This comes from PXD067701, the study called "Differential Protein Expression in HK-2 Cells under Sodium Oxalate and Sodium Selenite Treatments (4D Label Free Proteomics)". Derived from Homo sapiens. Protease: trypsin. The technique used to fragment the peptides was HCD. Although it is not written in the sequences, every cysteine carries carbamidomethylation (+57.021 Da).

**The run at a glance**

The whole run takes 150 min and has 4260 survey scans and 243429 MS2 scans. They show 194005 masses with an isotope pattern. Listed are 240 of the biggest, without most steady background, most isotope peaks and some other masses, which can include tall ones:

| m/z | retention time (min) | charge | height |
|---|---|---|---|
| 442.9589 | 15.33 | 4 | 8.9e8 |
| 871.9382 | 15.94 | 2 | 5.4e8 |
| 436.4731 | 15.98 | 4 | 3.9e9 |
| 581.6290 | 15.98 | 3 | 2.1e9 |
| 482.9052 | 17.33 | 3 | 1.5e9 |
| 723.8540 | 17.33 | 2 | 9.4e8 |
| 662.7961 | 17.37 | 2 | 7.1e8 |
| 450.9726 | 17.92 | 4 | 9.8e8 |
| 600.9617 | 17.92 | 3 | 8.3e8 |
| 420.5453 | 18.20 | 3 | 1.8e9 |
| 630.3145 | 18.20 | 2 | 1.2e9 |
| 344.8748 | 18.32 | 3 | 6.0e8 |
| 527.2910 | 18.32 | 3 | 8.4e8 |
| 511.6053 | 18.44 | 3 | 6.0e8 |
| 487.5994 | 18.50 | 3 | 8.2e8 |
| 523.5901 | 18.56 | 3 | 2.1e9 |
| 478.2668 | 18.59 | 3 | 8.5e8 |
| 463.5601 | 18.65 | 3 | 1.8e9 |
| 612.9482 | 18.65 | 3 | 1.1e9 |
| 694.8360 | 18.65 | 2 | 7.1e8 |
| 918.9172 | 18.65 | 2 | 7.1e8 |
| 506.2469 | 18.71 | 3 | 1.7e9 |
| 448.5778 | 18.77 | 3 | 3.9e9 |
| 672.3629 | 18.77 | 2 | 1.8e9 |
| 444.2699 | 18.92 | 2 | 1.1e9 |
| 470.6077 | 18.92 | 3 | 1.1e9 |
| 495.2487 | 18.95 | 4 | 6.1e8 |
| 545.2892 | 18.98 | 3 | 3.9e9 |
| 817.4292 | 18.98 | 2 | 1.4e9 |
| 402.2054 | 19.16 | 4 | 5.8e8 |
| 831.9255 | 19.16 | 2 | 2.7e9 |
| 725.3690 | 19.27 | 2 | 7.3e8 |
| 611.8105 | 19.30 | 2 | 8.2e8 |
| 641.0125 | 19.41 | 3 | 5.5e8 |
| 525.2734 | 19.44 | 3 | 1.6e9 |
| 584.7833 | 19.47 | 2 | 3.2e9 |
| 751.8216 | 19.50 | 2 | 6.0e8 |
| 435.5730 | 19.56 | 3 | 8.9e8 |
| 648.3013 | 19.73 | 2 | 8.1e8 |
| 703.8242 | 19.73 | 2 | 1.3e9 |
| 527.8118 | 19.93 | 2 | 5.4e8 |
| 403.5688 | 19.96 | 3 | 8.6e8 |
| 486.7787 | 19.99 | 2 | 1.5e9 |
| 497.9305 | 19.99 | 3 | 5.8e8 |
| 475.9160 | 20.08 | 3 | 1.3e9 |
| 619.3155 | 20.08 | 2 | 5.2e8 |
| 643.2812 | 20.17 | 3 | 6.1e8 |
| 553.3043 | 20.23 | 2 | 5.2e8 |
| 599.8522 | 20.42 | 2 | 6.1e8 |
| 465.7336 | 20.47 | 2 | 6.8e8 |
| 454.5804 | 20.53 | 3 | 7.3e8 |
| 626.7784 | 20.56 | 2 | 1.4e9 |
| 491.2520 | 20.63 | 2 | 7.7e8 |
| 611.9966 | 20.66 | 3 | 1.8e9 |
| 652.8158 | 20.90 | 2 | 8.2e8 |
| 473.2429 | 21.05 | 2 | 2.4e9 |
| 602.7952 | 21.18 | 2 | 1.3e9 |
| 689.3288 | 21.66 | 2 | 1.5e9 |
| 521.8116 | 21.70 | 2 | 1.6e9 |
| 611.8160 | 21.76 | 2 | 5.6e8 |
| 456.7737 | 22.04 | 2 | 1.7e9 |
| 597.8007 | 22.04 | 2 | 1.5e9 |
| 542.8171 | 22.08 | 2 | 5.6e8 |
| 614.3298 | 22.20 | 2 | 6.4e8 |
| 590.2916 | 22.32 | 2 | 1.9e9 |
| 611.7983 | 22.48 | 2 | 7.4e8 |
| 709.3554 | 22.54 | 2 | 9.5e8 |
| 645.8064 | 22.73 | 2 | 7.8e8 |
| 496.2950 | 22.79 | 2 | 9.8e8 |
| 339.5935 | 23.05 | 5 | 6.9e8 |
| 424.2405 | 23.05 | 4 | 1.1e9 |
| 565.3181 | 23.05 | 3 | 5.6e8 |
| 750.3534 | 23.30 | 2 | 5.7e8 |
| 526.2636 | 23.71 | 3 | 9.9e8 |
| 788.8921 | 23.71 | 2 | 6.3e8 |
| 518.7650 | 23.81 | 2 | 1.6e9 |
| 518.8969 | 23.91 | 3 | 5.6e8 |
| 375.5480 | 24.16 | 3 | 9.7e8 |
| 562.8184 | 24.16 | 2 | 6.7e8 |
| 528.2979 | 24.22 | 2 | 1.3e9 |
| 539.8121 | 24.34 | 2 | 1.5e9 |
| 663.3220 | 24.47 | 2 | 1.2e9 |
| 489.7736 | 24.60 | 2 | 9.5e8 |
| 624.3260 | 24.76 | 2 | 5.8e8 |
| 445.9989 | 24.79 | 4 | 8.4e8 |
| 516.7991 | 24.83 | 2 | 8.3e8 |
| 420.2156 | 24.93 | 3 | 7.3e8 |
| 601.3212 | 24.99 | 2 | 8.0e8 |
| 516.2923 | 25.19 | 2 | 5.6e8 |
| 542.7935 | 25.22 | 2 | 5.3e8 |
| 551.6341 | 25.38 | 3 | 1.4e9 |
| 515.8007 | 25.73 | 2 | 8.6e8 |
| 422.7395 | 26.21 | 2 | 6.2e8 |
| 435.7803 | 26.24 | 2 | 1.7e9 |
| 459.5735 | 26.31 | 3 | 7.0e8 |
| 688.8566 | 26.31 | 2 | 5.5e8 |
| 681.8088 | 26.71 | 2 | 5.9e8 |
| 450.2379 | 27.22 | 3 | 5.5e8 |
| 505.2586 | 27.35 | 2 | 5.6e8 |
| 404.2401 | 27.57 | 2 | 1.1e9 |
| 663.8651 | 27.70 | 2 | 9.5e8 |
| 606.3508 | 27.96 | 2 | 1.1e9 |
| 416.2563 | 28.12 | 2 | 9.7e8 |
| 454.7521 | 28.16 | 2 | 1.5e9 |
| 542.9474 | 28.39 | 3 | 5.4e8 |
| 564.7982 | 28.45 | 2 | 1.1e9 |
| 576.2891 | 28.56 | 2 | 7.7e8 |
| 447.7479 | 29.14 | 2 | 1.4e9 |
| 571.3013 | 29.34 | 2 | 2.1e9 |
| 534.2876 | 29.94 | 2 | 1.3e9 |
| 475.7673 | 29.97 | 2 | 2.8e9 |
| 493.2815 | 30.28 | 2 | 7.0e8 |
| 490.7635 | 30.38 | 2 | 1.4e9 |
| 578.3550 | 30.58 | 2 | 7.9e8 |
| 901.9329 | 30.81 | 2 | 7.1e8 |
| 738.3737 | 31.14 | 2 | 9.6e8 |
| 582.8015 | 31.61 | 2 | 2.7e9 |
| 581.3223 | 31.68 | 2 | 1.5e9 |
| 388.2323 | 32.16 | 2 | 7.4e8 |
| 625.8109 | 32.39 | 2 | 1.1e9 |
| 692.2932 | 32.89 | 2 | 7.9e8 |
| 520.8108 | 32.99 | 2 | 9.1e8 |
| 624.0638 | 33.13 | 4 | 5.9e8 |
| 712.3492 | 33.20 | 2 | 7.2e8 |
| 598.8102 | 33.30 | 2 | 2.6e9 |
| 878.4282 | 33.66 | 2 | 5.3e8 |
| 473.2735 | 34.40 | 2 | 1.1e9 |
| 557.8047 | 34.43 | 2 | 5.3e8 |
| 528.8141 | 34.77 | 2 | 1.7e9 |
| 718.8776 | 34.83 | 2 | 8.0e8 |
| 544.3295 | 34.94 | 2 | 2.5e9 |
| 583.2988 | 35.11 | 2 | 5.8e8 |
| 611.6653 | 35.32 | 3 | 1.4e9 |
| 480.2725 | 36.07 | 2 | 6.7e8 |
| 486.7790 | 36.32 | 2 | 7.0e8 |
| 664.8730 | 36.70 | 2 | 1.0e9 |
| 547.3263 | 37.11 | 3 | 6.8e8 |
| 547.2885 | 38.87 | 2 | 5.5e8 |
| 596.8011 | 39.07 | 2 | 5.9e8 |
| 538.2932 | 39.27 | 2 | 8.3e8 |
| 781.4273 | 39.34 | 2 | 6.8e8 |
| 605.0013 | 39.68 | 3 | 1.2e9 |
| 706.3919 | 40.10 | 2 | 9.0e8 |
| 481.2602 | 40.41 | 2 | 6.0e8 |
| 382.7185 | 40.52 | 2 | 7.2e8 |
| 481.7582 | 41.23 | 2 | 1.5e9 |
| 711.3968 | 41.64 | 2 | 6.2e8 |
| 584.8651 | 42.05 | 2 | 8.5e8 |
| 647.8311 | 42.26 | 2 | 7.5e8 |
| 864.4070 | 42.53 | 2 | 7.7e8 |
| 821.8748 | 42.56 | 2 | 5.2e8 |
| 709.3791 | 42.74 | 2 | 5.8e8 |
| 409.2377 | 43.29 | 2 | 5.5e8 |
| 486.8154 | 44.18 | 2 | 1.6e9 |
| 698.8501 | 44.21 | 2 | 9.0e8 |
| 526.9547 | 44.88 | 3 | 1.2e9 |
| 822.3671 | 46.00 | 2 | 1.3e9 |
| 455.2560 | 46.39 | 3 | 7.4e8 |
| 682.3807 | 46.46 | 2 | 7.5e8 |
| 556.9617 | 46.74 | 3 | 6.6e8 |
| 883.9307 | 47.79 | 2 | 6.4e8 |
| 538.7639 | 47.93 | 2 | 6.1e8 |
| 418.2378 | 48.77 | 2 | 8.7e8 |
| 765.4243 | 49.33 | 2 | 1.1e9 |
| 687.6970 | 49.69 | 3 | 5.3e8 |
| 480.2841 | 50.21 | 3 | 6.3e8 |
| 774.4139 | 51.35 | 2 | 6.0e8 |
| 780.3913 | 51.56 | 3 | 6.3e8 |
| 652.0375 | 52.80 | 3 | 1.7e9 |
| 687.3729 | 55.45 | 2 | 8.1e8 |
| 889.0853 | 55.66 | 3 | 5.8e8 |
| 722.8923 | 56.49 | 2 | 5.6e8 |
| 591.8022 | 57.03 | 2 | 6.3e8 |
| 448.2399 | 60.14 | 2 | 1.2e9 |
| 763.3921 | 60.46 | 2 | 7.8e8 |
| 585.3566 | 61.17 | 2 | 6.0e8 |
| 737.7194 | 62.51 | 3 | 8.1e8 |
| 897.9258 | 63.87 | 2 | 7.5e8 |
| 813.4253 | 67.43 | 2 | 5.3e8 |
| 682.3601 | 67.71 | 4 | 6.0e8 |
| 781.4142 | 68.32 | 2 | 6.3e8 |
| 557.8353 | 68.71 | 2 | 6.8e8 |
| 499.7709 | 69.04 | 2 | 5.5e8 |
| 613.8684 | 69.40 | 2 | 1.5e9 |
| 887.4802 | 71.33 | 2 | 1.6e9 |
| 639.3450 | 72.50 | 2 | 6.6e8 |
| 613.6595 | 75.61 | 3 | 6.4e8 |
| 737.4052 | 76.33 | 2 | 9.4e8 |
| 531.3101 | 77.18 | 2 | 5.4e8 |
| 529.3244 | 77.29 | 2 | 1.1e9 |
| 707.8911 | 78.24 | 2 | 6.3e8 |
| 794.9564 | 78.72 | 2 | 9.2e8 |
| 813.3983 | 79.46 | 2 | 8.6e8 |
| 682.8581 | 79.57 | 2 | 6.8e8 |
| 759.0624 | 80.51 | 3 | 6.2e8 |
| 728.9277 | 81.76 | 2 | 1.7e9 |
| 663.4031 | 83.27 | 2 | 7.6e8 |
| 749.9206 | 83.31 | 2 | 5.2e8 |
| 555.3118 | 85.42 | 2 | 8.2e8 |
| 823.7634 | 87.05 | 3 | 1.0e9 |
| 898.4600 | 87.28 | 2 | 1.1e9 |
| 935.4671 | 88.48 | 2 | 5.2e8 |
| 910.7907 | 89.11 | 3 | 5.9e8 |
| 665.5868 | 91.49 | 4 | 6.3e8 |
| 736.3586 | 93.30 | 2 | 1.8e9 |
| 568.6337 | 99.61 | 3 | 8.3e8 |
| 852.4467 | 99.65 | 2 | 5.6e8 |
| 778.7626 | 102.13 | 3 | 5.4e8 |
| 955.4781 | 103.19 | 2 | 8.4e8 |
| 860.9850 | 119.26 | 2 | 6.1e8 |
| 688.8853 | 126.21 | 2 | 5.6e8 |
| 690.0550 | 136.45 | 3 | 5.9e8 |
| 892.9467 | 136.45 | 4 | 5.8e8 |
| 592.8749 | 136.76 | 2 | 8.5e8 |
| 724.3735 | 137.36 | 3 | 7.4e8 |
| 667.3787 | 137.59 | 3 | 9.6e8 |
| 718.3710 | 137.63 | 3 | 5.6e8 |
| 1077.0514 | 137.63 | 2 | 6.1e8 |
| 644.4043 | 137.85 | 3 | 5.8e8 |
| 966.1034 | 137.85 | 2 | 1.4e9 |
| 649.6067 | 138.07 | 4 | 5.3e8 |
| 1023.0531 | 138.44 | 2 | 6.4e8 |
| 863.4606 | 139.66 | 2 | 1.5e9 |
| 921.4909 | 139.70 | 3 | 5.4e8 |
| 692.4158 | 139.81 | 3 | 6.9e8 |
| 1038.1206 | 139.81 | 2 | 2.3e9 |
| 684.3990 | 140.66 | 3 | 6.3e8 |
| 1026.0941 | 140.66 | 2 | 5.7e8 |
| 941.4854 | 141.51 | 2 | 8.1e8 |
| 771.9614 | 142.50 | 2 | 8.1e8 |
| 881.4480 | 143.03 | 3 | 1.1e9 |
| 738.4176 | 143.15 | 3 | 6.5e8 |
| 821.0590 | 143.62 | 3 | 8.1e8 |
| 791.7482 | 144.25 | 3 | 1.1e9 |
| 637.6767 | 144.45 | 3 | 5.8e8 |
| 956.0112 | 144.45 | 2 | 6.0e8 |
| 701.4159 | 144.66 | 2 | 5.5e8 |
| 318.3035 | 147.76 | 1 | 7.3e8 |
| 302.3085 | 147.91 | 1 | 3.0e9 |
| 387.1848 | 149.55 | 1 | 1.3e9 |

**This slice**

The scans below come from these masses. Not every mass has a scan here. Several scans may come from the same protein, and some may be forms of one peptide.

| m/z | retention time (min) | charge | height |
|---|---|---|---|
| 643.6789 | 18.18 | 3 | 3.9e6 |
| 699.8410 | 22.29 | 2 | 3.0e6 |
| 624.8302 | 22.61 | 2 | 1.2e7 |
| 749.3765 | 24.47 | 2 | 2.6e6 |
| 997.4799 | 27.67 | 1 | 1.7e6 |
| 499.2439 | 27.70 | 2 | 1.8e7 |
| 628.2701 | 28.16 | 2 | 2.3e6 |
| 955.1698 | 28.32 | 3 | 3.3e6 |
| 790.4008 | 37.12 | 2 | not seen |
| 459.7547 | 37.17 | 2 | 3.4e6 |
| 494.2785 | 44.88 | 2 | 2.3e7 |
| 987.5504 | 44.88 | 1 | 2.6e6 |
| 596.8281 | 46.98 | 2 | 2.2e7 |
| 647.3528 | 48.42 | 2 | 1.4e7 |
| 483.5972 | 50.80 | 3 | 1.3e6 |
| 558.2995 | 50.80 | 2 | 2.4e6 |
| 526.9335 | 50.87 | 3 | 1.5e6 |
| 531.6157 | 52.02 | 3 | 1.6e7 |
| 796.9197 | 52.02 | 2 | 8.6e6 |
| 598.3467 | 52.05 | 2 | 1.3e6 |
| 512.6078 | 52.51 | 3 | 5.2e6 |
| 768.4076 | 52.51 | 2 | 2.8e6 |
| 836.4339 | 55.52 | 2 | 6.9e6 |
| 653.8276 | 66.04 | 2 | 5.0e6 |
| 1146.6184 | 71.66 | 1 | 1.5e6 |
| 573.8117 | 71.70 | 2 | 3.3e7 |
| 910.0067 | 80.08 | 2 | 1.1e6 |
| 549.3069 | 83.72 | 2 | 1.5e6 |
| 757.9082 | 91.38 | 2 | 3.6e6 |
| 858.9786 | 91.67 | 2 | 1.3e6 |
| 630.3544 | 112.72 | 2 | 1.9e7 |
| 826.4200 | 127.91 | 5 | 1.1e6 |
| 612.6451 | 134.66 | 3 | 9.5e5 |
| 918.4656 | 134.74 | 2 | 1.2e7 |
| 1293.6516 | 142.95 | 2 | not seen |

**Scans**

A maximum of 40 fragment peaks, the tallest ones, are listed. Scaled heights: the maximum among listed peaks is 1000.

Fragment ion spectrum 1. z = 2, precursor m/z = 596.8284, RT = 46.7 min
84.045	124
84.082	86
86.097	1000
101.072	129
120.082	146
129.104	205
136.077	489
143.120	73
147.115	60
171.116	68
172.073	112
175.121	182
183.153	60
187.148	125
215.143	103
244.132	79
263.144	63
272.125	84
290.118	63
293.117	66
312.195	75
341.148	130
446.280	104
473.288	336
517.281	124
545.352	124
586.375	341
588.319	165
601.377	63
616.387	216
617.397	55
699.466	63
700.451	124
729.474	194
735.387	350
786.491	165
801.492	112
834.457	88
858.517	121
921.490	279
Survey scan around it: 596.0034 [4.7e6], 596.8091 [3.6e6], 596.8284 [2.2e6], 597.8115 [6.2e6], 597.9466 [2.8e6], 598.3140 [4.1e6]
Annotated peaks:
y1	175.12
y4	446.28
y5	545.35
y6	616.39
y7	729.47
y8	858.52
b2	172.07
precursor-NH3^2	588.32
imm E-H2O	84.05
imm L/I	86.10
imm Y	136.08
Peptide call: GNYELAVALSR (99%)

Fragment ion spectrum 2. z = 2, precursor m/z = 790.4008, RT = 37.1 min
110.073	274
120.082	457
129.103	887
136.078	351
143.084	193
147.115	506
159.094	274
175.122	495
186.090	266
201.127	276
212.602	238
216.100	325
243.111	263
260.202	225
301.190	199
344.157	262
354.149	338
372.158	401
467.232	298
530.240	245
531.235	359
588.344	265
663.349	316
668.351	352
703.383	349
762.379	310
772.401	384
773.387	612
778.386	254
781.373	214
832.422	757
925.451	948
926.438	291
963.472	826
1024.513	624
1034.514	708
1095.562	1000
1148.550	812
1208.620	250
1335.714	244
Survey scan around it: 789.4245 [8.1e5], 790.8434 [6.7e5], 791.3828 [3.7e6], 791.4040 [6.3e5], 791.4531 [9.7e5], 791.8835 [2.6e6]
Annotated peaks:
y1	175.12
y6	663.35
y7	778.39
y8	925.45
y9	1024.51
y10	1095.56
y11	1208.62
b4	372.16
b4-H2O	354.15
b5-H2O	467.23
a3	216.10
int(GGQ)	243.11
imm F	120.08
Peptide call: EGGQIAVFDATNTTR (90%)

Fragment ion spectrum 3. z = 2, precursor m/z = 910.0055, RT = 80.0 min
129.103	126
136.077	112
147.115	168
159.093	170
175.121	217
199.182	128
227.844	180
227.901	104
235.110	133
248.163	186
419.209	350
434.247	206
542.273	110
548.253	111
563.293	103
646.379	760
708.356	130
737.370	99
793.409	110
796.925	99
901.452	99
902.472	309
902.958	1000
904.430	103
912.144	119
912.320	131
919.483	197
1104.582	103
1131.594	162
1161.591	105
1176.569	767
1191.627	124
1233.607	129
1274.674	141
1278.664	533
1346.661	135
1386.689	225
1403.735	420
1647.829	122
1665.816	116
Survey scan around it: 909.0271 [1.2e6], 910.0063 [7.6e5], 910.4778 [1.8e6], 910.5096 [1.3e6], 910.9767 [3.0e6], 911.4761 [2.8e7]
Annotated peaks:
y1	147.12
y10	1104.58
y11	1191.63
y12	1278.66
y1-H2O	129.10
a2	199.18
Peptide call: ILGSGISSSSVLHGMVFK (60%); alternatively another sequence or form (40%)

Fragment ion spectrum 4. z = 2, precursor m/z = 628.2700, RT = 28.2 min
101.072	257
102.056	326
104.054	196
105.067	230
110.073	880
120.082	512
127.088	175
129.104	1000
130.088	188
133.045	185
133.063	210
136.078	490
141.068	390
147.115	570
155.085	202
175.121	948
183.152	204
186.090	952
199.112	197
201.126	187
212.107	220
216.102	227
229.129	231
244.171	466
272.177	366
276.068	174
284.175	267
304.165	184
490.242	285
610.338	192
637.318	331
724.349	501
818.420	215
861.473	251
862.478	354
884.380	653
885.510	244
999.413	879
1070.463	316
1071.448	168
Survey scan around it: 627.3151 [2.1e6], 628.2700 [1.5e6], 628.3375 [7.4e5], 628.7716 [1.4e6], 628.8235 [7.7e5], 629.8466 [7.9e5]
Annotated peaks:
y1	175.12
y2	304.17
y3	490.24
y4	637.32
y5	724.35
y6	884.38
y7	999.41
b3	186.09
imm E	102.06
imm F	120.08
imm C(cam)	133.05
Peptide call: GGAADCSFWER (99%)

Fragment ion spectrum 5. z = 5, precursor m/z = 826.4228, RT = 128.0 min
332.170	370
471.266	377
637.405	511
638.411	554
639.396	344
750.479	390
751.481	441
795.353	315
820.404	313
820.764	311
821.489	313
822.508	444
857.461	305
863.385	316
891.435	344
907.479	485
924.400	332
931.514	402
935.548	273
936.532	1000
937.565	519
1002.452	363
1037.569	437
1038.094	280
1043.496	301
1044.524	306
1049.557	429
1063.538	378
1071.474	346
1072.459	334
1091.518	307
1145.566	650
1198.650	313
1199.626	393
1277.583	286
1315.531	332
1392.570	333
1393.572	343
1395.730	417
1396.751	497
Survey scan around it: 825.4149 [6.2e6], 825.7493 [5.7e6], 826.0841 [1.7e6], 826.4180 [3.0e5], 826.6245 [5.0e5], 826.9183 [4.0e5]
Annotated peaks: nothing assigned
Peptide call: no confident match

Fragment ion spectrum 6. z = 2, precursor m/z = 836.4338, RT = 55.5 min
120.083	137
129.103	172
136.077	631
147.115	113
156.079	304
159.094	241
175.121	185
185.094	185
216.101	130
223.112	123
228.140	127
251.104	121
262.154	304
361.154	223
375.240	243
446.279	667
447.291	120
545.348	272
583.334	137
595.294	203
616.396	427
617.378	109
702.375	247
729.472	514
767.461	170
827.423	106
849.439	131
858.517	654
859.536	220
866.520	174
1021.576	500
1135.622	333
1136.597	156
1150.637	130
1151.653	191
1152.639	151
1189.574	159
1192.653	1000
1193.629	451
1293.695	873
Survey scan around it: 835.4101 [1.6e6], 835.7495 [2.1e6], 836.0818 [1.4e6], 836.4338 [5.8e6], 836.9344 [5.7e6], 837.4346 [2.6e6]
Against scan 1, this peptide measures about 479.21 Da heavier. Shared peaks include scan 1's y1, y4, y5, y7 and y8.
Annotated peaks:
y1	175.12
y2	262.15
y3	375.24
y4	446.28
y5	545.35
y7	729.47
y8	858.52
y9	1021.58
y10	1135.62
y11	1192.65
y12	1293.70
b2	251.10
y13-H2O^2	702.38
b3-H2O	361.15
a2	223.11
precursor-H2O^2	827.42
int(SQ)	216.10
imm Y	136.08
Peptide call: YSQTGNYELAVALSR (99%)

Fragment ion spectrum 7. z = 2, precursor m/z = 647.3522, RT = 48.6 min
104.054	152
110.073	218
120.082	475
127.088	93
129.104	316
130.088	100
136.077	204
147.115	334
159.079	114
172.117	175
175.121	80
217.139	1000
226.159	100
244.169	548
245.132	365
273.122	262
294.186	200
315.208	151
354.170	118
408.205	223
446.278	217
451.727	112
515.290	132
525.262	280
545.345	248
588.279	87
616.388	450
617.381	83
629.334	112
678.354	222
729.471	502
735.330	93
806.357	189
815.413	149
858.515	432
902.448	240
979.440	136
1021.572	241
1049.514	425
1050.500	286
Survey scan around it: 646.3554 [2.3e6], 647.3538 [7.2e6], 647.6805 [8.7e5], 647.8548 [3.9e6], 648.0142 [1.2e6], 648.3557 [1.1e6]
Compared with scan 1, the neutral mass is about 101.05 Da heavier. The peaks in common include that scan's y1, y4, y5, y6, y7 and y8. Moved by the same mass: that scan's b2 to 273.12 (b3 here).
Annotated peaks:
y1	175.12
y4	446.28
y5	545.35
y6	616.39
y7	729.47
y8	858.52
y9	1021.57
b2	159.08
b3	273.12
imm Y	136.08
Peptide call: TGNYELAVALSR (99%)

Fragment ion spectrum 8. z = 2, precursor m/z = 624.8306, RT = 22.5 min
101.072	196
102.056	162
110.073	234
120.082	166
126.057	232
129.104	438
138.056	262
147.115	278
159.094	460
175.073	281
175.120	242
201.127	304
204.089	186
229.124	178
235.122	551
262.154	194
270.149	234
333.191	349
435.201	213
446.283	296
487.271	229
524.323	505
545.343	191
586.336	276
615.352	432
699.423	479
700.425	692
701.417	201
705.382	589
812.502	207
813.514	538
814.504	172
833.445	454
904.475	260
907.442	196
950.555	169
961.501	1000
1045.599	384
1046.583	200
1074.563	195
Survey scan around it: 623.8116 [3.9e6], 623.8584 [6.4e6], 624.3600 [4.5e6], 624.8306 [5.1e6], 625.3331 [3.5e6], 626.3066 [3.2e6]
Annotated peaks:
y1	175.12
y2	262.15
y3	333.19
y4	446.28
y5	545.34
y6	705.38
y7	833.45
y8	904.48
y9	961.50
y10	1074.56
b2	175.07
b3-H2O	270.15
imm Q	101.07
Peptide call: SSLGAQCVIASR (99%)

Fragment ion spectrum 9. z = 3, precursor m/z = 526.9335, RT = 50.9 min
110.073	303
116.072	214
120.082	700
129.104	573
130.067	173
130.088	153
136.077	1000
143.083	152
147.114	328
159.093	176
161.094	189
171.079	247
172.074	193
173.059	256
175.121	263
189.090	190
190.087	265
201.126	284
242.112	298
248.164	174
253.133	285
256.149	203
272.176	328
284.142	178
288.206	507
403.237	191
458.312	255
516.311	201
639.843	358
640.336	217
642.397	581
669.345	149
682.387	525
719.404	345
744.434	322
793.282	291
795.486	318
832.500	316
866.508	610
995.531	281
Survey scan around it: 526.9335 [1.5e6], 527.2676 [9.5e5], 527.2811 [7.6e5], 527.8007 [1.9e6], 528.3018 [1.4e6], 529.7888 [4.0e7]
Annotated peaks:
y1	147.11
y2	248.16
y4	458.31
y8	995.53
y10^2	639.84
b2	173.06
y1-H2O	129.10
y1-NH3	130.09
y2-NH3^2	116.07
imm Y	136.08
imm W	159.09
Peptide call: DGQPWDMYKPLTK (90%)

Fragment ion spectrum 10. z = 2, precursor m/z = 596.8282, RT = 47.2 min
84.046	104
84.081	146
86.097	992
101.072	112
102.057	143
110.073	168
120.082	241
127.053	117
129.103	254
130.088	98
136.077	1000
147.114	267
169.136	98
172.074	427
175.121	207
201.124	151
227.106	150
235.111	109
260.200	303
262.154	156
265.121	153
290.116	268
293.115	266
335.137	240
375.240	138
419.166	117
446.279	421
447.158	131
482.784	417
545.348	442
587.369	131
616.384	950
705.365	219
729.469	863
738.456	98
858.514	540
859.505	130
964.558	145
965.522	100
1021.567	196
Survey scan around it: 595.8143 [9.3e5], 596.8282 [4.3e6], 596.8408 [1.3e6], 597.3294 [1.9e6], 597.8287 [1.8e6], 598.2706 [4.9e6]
The same precursor as scan 1 and at about the same time. Shared peaks include that scan's b2, y1, y4, y5, y6, y7 and y8.
Annotated peaks:
y1	175.12
y2	262.15
y3	375.24
y4	446.28
y5	545.35
y6	616.38
y7	729.47
y8	858.51
b2	172.07
b3	335.14
b4-NH3	447.16
int(LS)	201.12
int(YE-CO)	265.12
int(YE)	293.12
imm E-H2O	84.05
imm L/I	86.10
imm E	102.06
imm Y	136.08
Peptide call: GNYELAVALSR (99%)

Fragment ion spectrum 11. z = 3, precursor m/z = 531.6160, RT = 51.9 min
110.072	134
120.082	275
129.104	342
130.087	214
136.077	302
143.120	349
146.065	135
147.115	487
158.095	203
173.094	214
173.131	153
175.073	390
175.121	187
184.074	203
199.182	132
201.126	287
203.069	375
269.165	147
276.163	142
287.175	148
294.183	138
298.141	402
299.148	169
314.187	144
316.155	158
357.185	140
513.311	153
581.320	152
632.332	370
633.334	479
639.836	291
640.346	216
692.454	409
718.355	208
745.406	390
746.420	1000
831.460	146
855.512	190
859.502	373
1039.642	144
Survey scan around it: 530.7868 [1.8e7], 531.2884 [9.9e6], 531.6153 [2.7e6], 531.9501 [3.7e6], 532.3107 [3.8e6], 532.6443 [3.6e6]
Annotated peaks:
y1	147.12
y2	294.18
y5	581.32
y7	831.46
y12^2	639.84
y1-H2O	129.10
y1-NH3	130.09
b3-H2O	184.07
imm H	110.07
imm F	120.08
Peptide call: GSGISSSSVLHGMVFK (90%)

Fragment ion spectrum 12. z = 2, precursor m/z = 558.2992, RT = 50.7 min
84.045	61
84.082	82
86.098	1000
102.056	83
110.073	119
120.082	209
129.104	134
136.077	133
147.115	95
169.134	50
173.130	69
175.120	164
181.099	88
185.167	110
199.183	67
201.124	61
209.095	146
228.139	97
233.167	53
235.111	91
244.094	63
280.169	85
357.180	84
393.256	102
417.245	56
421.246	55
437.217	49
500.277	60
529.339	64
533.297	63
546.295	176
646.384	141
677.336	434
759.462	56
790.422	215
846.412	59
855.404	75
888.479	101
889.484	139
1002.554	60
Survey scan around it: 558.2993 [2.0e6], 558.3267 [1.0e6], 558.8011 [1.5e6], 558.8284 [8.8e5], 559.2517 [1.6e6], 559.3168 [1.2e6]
Annotated peaks:
y1	175.12
y3	417.25
y4	546.30
y5	677.34
y6	790.42
y7	889.48
b2-H2O	209.10
b4-H2O	421.25
a1	102.06
imm E-H2O	84.05
imm L/I	86.10
Peptide call: EPVIMELER (99%)

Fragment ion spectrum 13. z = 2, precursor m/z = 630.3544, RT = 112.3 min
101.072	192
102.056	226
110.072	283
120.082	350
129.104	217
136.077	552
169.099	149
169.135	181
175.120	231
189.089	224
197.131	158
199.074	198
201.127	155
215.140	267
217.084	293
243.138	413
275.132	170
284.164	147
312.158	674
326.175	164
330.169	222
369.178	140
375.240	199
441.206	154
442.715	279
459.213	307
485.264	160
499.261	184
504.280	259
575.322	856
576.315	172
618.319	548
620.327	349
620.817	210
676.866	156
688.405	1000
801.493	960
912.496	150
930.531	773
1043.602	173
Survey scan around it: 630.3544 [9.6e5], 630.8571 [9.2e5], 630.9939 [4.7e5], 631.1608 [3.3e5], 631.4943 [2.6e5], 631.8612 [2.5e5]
Annotated peaks:
y4	575.32
y5	688.41
y6	801.49
y7	930.53
b2	215.14
b3	330.17
b4	459.21
y1-H2O	129.10
b2-H2O	197.13
b3-H2O	312.16
b4-H2O	441.21
int(EI)	243.14
imm Q	101.07
imm E	102.06
Peptide call: TLDEILQEK[Carbamyl]K (70%); alternatively TLDEILQEKK[Carbamyl] (20%)

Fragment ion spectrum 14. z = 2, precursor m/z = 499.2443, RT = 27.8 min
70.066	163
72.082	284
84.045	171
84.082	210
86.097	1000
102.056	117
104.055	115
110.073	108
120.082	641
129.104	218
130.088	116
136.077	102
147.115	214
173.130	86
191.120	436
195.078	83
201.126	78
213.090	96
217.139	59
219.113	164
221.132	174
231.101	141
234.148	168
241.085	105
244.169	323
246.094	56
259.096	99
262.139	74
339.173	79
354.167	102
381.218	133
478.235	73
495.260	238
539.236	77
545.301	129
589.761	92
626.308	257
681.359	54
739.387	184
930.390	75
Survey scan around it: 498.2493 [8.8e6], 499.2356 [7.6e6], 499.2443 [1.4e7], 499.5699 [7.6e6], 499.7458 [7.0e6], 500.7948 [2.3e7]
Annotated peaks:
y1	147.12
y2	234.15
y3	381.22
y4	495.26
y5	626.31
y6	739.39
b2	259.10
y1-H2O	129.10
y1-NH3	130.09
y4-NH3	478.24
b2-H2O	241.09
b3-H2O	354.17
a1	102.06
a2	231.10
int(MN)	246.09
imm E-H2O	84.05
imm K-NH3	84.08
imm L/I	86.10
imm M	104.06
imm F	120.08
Peptide call: EELMNFSK (99%)

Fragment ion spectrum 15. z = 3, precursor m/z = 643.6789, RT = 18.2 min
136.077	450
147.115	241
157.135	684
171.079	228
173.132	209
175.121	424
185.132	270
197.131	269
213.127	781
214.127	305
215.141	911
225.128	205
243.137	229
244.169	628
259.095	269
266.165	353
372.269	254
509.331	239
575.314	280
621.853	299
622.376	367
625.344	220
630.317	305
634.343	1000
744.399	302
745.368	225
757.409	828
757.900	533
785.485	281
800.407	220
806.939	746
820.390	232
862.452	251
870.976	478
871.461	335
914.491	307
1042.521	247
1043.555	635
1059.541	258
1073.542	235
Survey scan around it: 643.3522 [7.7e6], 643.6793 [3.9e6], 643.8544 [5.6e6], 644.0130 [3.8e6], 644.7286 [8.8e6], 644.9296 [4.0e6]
Annotated peaks:
y1	175.12
y12^2	757.41
y13^2	806.94
y14^2	870.98
y14-NH3^2	862.45
b2-H2O	171.08
imm Y	136.08
Peptide call: STQVSVRPLQHTQYER (50%); alternatively another sequence or form (50%)

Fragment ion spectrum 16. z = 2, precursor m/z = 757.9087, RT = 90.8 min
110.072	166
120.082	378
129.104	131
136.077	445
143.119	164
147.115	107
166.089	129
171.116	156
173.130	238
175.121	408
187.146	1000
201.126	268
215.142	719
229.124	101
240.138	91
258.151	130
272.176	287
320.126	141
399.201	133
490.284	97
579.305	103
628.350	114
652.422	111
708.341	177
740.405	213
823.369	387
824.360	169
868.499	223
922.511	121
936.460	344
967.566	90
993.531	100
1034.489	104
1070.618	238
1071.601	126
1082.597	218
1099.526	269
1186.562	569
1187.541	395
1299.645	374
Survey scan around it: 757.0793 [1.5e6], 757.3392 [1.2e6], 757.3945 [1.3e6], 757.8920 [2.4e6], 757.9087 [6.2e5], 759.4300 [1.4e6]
Annotated peaks:
y1	175.12
y2	272.18
y6	652.42
y8	868.50
y9	967.57
y10	1082.60
b3	320.13
imm F	120.08
Peptide call: GDFIDVSEGPLIPR (99%)

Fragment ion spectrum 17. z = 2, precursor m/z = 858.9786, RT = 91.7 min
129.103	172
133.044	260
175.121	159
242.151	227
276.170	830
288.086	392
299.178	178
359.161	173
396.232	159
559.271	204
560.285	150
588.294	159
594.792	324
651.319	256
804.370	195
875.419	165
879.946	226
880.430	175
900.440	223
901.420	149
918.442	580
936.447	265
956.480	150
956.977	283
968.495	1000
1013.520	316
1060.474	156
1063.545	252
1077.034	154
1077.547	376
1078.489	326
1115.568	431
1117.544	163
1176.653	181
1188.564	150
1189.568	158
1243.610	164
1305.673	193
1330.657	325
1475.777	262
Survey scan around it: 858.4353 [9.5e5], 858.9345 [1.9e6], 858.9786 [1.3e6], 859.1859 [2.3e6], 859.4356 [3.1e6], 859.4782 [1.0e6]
Annotated peaks:
y9	1063.55
y11	1305.67
y13	1475.78
b2	242.15
y1-H2O	129.10
Peptide call: LQGLEIELQSQLSMK (40%); alternatively IQGLEIELQSQLSMK (15%); alternatively another sequence or form (45%)

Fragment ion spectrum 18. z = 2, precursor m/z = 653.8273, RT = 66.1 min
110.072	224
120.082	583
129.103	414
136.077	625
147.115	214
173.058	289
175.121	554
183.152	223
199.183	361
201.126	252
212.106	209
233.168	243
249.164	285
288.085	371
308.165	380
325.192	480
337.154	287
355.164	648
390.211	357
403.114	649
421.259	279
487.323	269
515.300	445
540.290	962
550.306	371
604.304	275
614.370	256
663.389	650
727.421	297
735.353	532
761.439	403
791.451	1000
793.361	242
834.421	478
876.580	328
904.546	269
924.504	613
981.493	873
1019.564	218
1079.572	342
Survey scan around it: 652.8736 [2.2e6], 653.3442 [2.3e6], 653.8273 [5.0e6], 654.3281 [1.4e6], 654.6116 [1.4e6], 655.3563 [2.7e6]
Annotated peaks:
y1	175.12
y3	421.26
y4	550.31
y5	663.39
y6	791.45
y8	1019.56
b2	173.06
b3	288.09
b4	403.11
imm F	120.08
Peptide call: DGDDIQLEFVR (99%)

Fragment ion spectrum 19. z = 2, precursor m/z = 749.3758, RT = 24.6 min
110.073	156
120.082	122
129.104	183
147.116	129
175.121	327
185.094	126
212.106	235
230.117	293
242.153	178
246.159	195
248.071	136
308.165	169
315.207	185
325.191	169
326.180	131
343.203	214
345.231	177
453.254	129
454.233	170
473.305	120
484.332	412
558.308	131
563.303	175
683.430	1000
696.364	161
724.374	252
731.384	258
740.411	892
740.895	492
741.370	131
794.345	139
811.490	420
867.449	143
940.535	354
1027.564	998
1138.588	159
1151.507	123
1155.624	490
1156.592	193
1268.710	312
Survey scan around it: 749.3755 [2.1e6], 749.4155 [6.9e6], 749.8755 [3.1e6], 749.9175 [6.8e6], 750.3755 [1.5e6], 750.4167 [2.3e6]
Annotated peaks:
y1	147.12
y7	867.45
y1-H2O	129.10
imm H	110.07
Peptide call: VDETSVSGYIYHK (35%); alternatively another sequence or form (65%)

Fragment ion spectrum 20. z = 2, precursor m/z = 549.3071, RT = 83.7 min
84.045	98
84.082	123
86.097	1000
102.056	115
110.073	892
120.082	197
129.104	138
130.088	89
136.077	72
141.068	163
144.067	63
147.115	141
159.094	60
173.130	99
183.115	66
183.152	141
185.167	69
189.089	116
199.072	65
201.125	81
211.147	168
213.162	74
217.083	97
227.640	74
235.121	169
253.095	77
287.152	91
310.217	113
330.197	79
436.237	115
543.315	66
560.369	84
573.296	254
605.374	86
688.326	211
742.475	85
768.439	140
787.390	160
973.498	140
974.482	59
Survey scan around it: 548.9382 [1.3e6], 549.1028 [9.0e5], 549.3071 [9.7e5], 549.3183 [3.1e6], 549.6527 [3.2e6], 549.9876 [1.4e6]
Annotated peaks:
y1	147.12
y5	605.37
y6	768.44
b2	217.08
y1-H2O	129.10
y1-NH3	130.09
b2-H2O	199.07
a2	189.09
imm K-NH3	84.08
imm L/I	86.10
imm Y	136.08
Peptide call: DTLYTMLIK (99%)

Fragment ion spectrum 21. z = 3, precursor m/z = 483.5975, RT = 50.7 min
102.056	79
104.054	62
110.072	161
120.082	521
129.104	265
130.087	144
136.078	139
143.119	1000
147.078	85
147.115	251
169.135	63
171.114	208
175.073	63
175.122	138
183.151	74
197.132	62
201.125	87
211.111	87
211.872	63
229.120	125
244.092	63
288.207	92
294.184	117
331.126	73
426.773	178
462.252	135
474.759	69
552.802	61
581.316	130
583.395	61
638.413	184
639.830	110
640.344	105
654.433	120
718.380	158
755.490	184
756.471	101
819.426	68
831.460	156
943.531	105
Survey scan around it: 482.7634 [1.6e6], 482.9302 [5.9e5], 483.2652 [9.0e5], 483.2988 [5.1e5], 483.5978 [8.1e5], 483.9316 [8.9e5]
Against scan 11, this peptide measures about 144.06 Da lighter. The peaks in common include scan 11's y1, y2, y5, y7 and y12^2.
Annotated peaks:
y1	147.12
y2	294.18
y3^2	197.13
y5	581.32
y6	718.38
y7	831.46
y10^2	552.80
y12^2	639.83
b2	171.11
y1-H2O	129.10
y1-NH3	130.09
a2	143.12
int(SS-CO)	147.08
int(SS)	175.07
int(IS)	201.13
imm M	104.05
imm H	110.07
imm F	120.08
Peptide call: GISSSSVLHGMVFK (99%)

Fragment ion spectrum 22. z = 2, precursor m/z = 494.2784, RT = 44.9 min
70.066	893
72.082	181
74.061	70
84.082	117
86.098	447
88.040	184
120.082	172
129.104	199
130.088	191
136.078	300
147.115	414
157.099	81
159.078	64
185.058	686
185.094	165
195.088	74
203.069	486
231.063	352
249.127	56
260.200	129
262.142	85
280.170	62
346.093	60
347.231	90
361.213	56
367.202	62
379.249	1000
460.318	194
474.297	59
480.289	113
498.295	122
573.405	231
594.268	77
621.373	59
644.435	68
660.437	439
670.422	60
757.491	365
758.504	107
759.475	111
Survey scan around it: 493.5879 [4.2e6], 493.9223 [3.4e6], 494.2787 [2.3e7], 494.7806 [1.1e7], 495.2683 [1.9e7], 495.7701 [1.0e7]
Annotated peaks:
y1	147.12
y2	260.20
y4	460.32
y5	573.41
y6	660.44
y7	757.49
y7^2	379.25
b2	231.06
y1-H2O	129.10
y1-NH3	130.09
a1	88.04
a2	203.07
int(PS-CO)	157.10
int(PS)	185.09
int(PSLSL)	498.30
imm P	70.07
imm K-NH3	84.08
imm L/I	86.10
Peptide call: DDPSLSLIK (99%)

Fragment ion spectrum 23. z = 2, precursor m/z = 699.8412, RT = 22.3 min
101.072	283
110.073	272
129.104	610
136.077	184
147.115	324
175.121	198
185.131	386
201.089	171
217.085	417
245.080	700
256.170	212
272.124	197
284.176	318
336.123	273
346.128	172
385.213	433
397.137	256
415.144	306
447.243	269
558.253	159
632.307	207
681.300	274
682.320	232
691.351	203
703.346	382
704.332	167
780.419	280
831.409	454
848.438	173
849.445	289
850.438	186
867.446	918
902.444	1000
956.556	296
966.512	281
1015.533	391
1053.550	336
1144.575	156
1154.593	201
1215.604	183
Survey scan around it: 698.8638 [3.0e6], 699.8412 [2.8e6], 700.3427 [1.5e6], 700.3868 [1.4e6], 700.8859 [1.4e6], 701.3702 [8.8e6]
Annotated peaks:
y1	147.12
y2	284.18
y3	447.24
y6	780.42
y7	867.45
y8	966.51
y9	1053.55
y10	1154.59
b2	245.08
b3	346.13
y1-H2O	129.10
y7-H2O	849.45
a2	217.09
imm H	110.07
imm Y	136.08
Peptide call: DETSVSGYIYHK (99%)

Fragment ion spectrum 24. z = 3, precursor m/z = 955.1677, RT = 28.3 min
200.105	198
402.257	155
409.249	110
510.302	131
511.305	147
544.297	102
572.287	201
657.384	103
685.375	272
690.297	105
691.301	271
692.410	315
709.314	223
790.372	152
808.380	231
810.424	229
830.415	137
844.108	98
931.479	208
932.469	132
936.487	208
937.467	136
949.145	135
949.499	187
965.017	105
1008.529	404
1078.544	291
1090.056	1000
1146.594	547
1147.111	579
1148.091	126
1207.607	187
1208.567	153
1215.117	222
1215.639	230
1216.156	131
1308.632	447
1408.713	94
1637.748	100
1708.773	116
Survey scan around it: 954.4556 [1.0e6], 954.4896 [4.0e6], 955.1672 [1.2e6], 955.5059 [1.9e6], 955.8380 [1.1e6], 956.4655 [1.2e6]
Annotated peaks:
y16^2	965.02
y17^2	1008.53
y18^2	1090.06
y19^2	1146.59
y20^2	1215.12
y21^3	844.11
b5	572.29
b6	685.38
b7-H2O	830.42
precursor-H2O^3	949.15
precursor-NH3^3	949.50
Peptide call: LGYTHLYSSTQVSVRPLQHTQYER (60%); alternatively another sequence or form (40%)

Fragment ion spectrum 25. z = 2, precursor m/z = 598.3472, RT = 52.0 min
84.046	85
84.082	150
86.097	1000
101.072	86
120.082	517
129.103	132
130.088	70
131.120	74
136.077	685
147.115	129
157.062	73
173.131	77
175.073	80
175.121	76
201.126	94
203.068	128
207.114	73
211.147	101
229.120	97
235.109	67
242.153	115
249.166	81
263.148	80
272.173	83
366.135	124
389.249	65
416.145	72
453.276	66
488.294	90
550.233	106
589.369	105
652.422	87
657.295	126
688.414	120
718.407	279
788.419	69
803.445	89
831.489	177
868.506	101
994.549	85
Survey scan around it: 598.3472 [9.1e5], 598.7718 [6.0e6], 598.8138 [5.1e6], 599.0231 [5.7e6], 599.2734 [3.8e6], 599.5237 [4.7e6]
Relative to scan 16, the neutral mass is about 319.12 Da lighter. Recurring here: that scan's y1, y2, y6 and y8.
Annotated peaks:
y1	175.12
y2	272.17
y6	652.42
y8	868.51
b2	229.12
a2	201.13
imm E-H2O	84.05
imm L/I	86.10
Peptide call: IDVSEGPLIPR (75%); alternatively another sequence or form (25%)

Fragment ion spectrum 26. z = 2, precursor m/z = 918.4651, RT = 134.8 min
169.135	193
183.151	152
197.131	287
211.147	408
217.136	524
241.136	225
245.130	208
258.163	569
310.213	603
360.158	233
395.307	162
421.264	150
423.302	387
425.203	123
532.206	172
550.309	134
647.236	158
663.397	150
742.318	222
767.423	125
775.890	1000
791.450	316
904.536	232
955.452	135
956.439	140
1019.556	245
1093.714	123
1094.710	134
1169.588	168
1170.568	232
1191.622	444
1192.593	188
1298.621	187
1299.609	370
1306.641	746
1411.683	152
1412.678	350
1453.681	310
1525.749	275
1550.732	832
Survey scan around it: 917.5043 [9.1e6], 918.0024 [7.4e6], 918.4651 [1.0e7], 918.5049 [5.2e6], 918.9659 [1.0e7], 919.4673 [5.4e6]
Relative to scan 18, this peptide measures about 529.28 Da heavier. The peaks in common include scan 18's y3, y4, y5, y6 and y8.
Annotated peaks:
y3	421.26
y4	550.31
y5	663.40
y6	791.45
y7	904.54
y8	1019.56
y10	1191.62
y11	1306.64
y12	1453.68
y13	1550.73
y13^2	775.89
a2	258.16
int(VP-CO)	169.14
int(VP)	197.13
int(PF-CO)	217.14
int(PF)	245.13
int(PFD)	360.16
int(PFDGDD)	647.24
Peptide call: WVPFDGDDIQLEFVR (99%)

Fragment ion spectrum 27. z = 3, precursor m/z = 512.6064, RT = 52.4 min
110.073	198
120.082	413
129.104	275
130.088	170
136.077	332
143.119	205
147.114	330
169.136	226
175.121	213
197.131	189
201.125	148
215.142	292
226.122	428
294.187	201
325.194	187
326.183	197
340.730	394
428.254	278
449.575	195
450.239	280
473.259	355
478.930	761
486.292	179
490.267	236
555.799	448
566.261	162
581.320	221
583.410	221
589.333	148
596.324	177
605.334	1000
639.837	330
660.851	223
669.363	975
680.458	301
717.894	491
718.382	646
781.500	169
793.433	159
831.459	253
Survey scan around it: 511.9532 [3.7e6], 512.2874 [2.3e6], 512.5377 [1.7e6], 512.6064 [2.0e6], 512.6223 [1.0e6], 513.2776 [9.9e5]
Compared with scan 11, the neutral mass is about 57.03 Da lighter. Shared peaks include scan 11's y1, y2, y5, y7 and y12^2.
Annotated peaks:
y1	147.11
y2	294.19
y3^2	197.13
y5	581.32
y6	718.38
y7	831.46
y11^2	596.32
y12^2	639.84
y1-H2O	129.10
y1-NH3	130.09
imm H	110.07
imm F	120.08
Peptide call: SGISSSSVLHGMVFK (99%)

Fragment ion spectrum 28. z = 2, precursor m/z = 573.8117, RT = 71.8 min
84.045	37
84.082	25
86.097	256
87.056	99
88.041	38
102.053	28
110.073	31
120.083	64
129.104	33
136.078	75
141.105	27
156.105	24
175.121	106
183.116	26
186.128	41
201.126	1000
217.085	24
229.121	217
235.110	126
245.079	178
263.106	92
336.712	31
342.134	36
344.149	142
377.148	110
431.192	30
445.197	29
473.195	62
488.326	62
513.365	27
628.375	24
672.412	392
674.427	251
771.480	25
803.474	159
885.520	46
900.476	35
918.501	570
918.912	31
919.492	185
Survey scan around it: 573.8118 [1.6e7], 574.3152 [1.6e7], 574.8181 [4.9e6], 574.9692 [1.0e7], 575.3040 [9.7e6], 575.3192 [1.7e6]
Annotated peaks:
y1	175.12
y4	488.33
y6	674.43
y7	803.47
y8	918.50
b2	229.12
b3	344.15
b4	473.20
a1	88.04
a2	201.13
a4	445.20
int(DE-CO)	217.09
int(DE)	245.08
imm E-H2O	84.05
imm L/I	86.10
Peptide call: DIDEVSSLLR (98%)

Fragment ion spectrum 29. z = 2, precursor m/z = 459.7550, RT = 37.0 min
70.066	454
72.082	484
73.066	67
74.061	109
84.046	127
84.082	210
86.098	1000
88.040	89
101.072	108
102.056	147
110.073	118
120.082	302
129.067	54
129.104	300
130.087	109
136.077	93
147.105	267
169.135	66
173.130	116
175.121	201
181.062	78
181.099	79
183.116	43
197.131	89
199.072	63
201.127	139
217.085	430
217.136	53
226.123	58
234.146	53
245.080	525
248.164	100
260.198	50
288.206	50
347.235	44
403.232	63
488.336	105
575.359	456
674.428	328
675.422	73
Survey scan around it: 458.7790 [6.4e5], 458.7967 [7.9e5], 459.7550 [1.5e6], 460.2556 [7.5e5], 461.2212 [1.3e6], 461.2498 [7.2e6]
Against scan 28, this peptide measures about 228.11 Da lighter. Shared peaks include scan 28's y1 and y6. Moved by the same mass: scan 28's b4 to 245.08 (b2 here), y7 to 575.36 (y5 here).
Annotated peaks:
y1	175.12
y2	288.21
y5	575.36
y6	674.43
b2	245.08
a1	88.04
a2	217.09
int(SL-CO)	173.13
int(SL-H2O)	183.12
int(SL)	201.13
imm V	72.08
imm E-H2O	84.05
imm L/I	86.10
imm E	102.06
Peptide call: DEVSSLLR (95%)

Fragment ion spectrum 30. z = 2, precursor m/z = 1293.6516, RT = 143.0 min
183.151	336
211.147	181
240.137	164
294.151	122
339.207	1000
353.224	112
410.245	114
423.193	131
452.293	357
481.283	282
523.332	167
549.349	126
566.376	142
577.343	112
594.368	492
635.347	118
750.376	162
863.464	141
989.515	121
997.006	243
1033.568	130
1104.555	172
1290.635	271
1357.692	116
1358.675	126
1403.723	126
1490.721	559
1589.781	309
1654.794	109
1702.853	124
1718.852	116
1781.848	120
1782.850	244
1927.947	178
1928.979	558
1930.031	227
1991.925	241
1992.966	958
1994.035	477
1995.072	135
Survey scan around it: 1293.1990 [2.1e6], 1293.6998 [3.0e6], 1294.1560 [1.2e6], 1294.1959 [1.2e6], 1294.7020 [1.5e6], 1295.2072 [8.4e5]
Annotated peaks:
y8	989.52
y9	1104.56
y10	1290.64
y11	1403.72
y12	1490.72
y13	1589.78
y14	1702.85
Peptide call: YFATGSADALVSLWDVDELVCVR (90%)

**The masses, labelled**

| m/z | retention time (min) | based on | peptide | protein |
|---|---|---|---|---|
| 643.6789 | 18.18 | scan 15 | STQVSVRPLQHTQYER (only a guess) | DDOST, if the peptide is right |
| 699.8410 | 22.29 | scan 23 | DETSVSGYIYHK | UPF1 |
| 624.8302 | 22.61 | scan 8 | SSLGAQCVIASR | DECR1 |
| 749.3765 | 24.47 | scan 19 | VDETSVSGYIYHK (only a guess) | UPF1, if the peptide is right |
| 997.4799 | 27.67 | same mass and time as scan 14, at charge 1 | EELMNFSK | CCT8 |
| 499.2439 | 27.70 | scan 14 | EELMNFSK | CCT8 |
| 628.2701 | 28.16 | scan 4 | GGAADCSFWER | PSMB5 |
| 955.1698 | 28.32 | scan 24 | LGYTHLYSSTQVSVRPLQHTQYER (uncertain) | DDOST, if the peptide is right |
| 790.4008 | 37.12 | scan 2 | EGGQIAVFDATNTTR | PFKFB3 |
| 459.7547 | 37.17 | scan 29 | DEVSSLLR | CCT8 |
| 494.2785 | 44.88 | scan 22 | DDPSLSLIK | DDOST |
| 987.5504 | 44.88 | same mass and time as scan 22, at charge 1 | DDPSLSLIK | DDOST |
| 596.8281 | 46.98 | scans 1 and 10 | GNYELAVALSR | DDOST |
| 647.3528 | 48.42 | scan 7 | TGNYELAVALSR | DDOST |
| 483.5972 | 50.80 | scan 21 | GISSSSVLHGMVFK | CCT8 |
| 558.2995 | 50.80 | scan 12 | EPVIMELER | PFKFB3 (or a close relative) |
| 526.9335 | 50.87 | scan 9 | DGQPWDMYKPLTK | MRPL39 |
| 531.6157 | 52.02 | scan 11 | GSGISSSSVLHGMVFK | CCT8 |
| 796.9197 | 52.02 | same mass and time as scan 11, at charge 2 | GSGISSSSVLHGMVFK | CCT8 |
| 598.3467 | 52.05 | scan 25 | IDVSEGPLIPR (uncertain) | MRPL39, if the peptide is right |
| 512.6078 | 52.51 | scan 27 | SGISSSSVLHGMVFK | CCT8 |
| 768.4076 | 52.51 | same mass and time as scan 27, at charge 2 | SGISSSSVLHGMVFK | CCT8 |
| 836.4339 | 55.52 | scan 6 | YSQTGNYELAVALSR | DDOST |
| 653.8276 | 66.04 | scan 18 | DGDDIQLEFVR | DDOST |
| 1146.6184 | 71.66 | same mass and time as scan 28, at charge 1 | DIDEVSSLLR | CCT8 |
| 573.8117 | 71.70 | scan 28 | DIDEVSSLLR | CCT8 |
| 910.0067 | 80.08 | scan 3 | ILGSGISSSSVLHGMVFK (uncertain) | CCT8, if the peptide is right |
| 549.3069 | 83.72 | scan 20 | DTLYTMLIK | TNFRSF10B |
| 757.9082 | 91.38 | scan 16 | GDFIDVSEGPLIPR | MRPL39 |
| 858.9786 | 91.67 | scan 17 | LQGLEIELQSQLSMK (only a guess) | KRT19 (or a close relative), if the peptide is right |
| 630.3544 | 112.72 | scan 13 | TLDEILQEK[Carbamyl]K (site uncertain) | CDK11A (or a close relative) |
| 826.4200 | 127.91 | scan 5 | not assigned | - |
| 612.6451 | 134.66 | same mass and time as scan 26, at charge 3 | WVPFDGDDIQLEFVR | DDOST |
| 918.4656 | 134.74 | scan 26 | WVPFDGDDIQLEFVR | DDOST |
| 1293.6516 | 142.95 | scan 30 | YFATGSADALVSLWDVDELVCVR | THOC3 |

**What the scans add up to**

- Scans 1, 6, 7, 10, 18, 22 and 26: 6 peptides of Dolichyl-diphosphooligosaccharide--protein glycosyltransferase 48 kDa subunit (DDOST, P39656). These scans cover residues 80-88, 283-297 and 345-359 of its 456 residues. Scans 15 and 24 may belong here too.
- Scans 2 and 12: 2 peptides of 6-phosphofructo-2-kinase/fructose-2,6-bisphosphatase 3 (PFKFB3, Q16875). These scans cover residues 117-131 and 371-379 of its 520 residues. 1 of the peptides could also come from a close relative.
- Scans 9 and 16: 2 peptides of Large ribosomal subunit protein mL39 (MRPL39, Q9NYK5). These scans cover residues 109-121 and 258-271 of its 338 residues. Scan 25 may belong here too.
- Scans 11, 14, 21, 27, 28 and 29: 6 peptides of T-complex protein 1 subunit theta (CCT8, P50990). These scans cover residues 156-165, 209-224 and 263-270 of its 548 residues. Scan 3 may belong here too.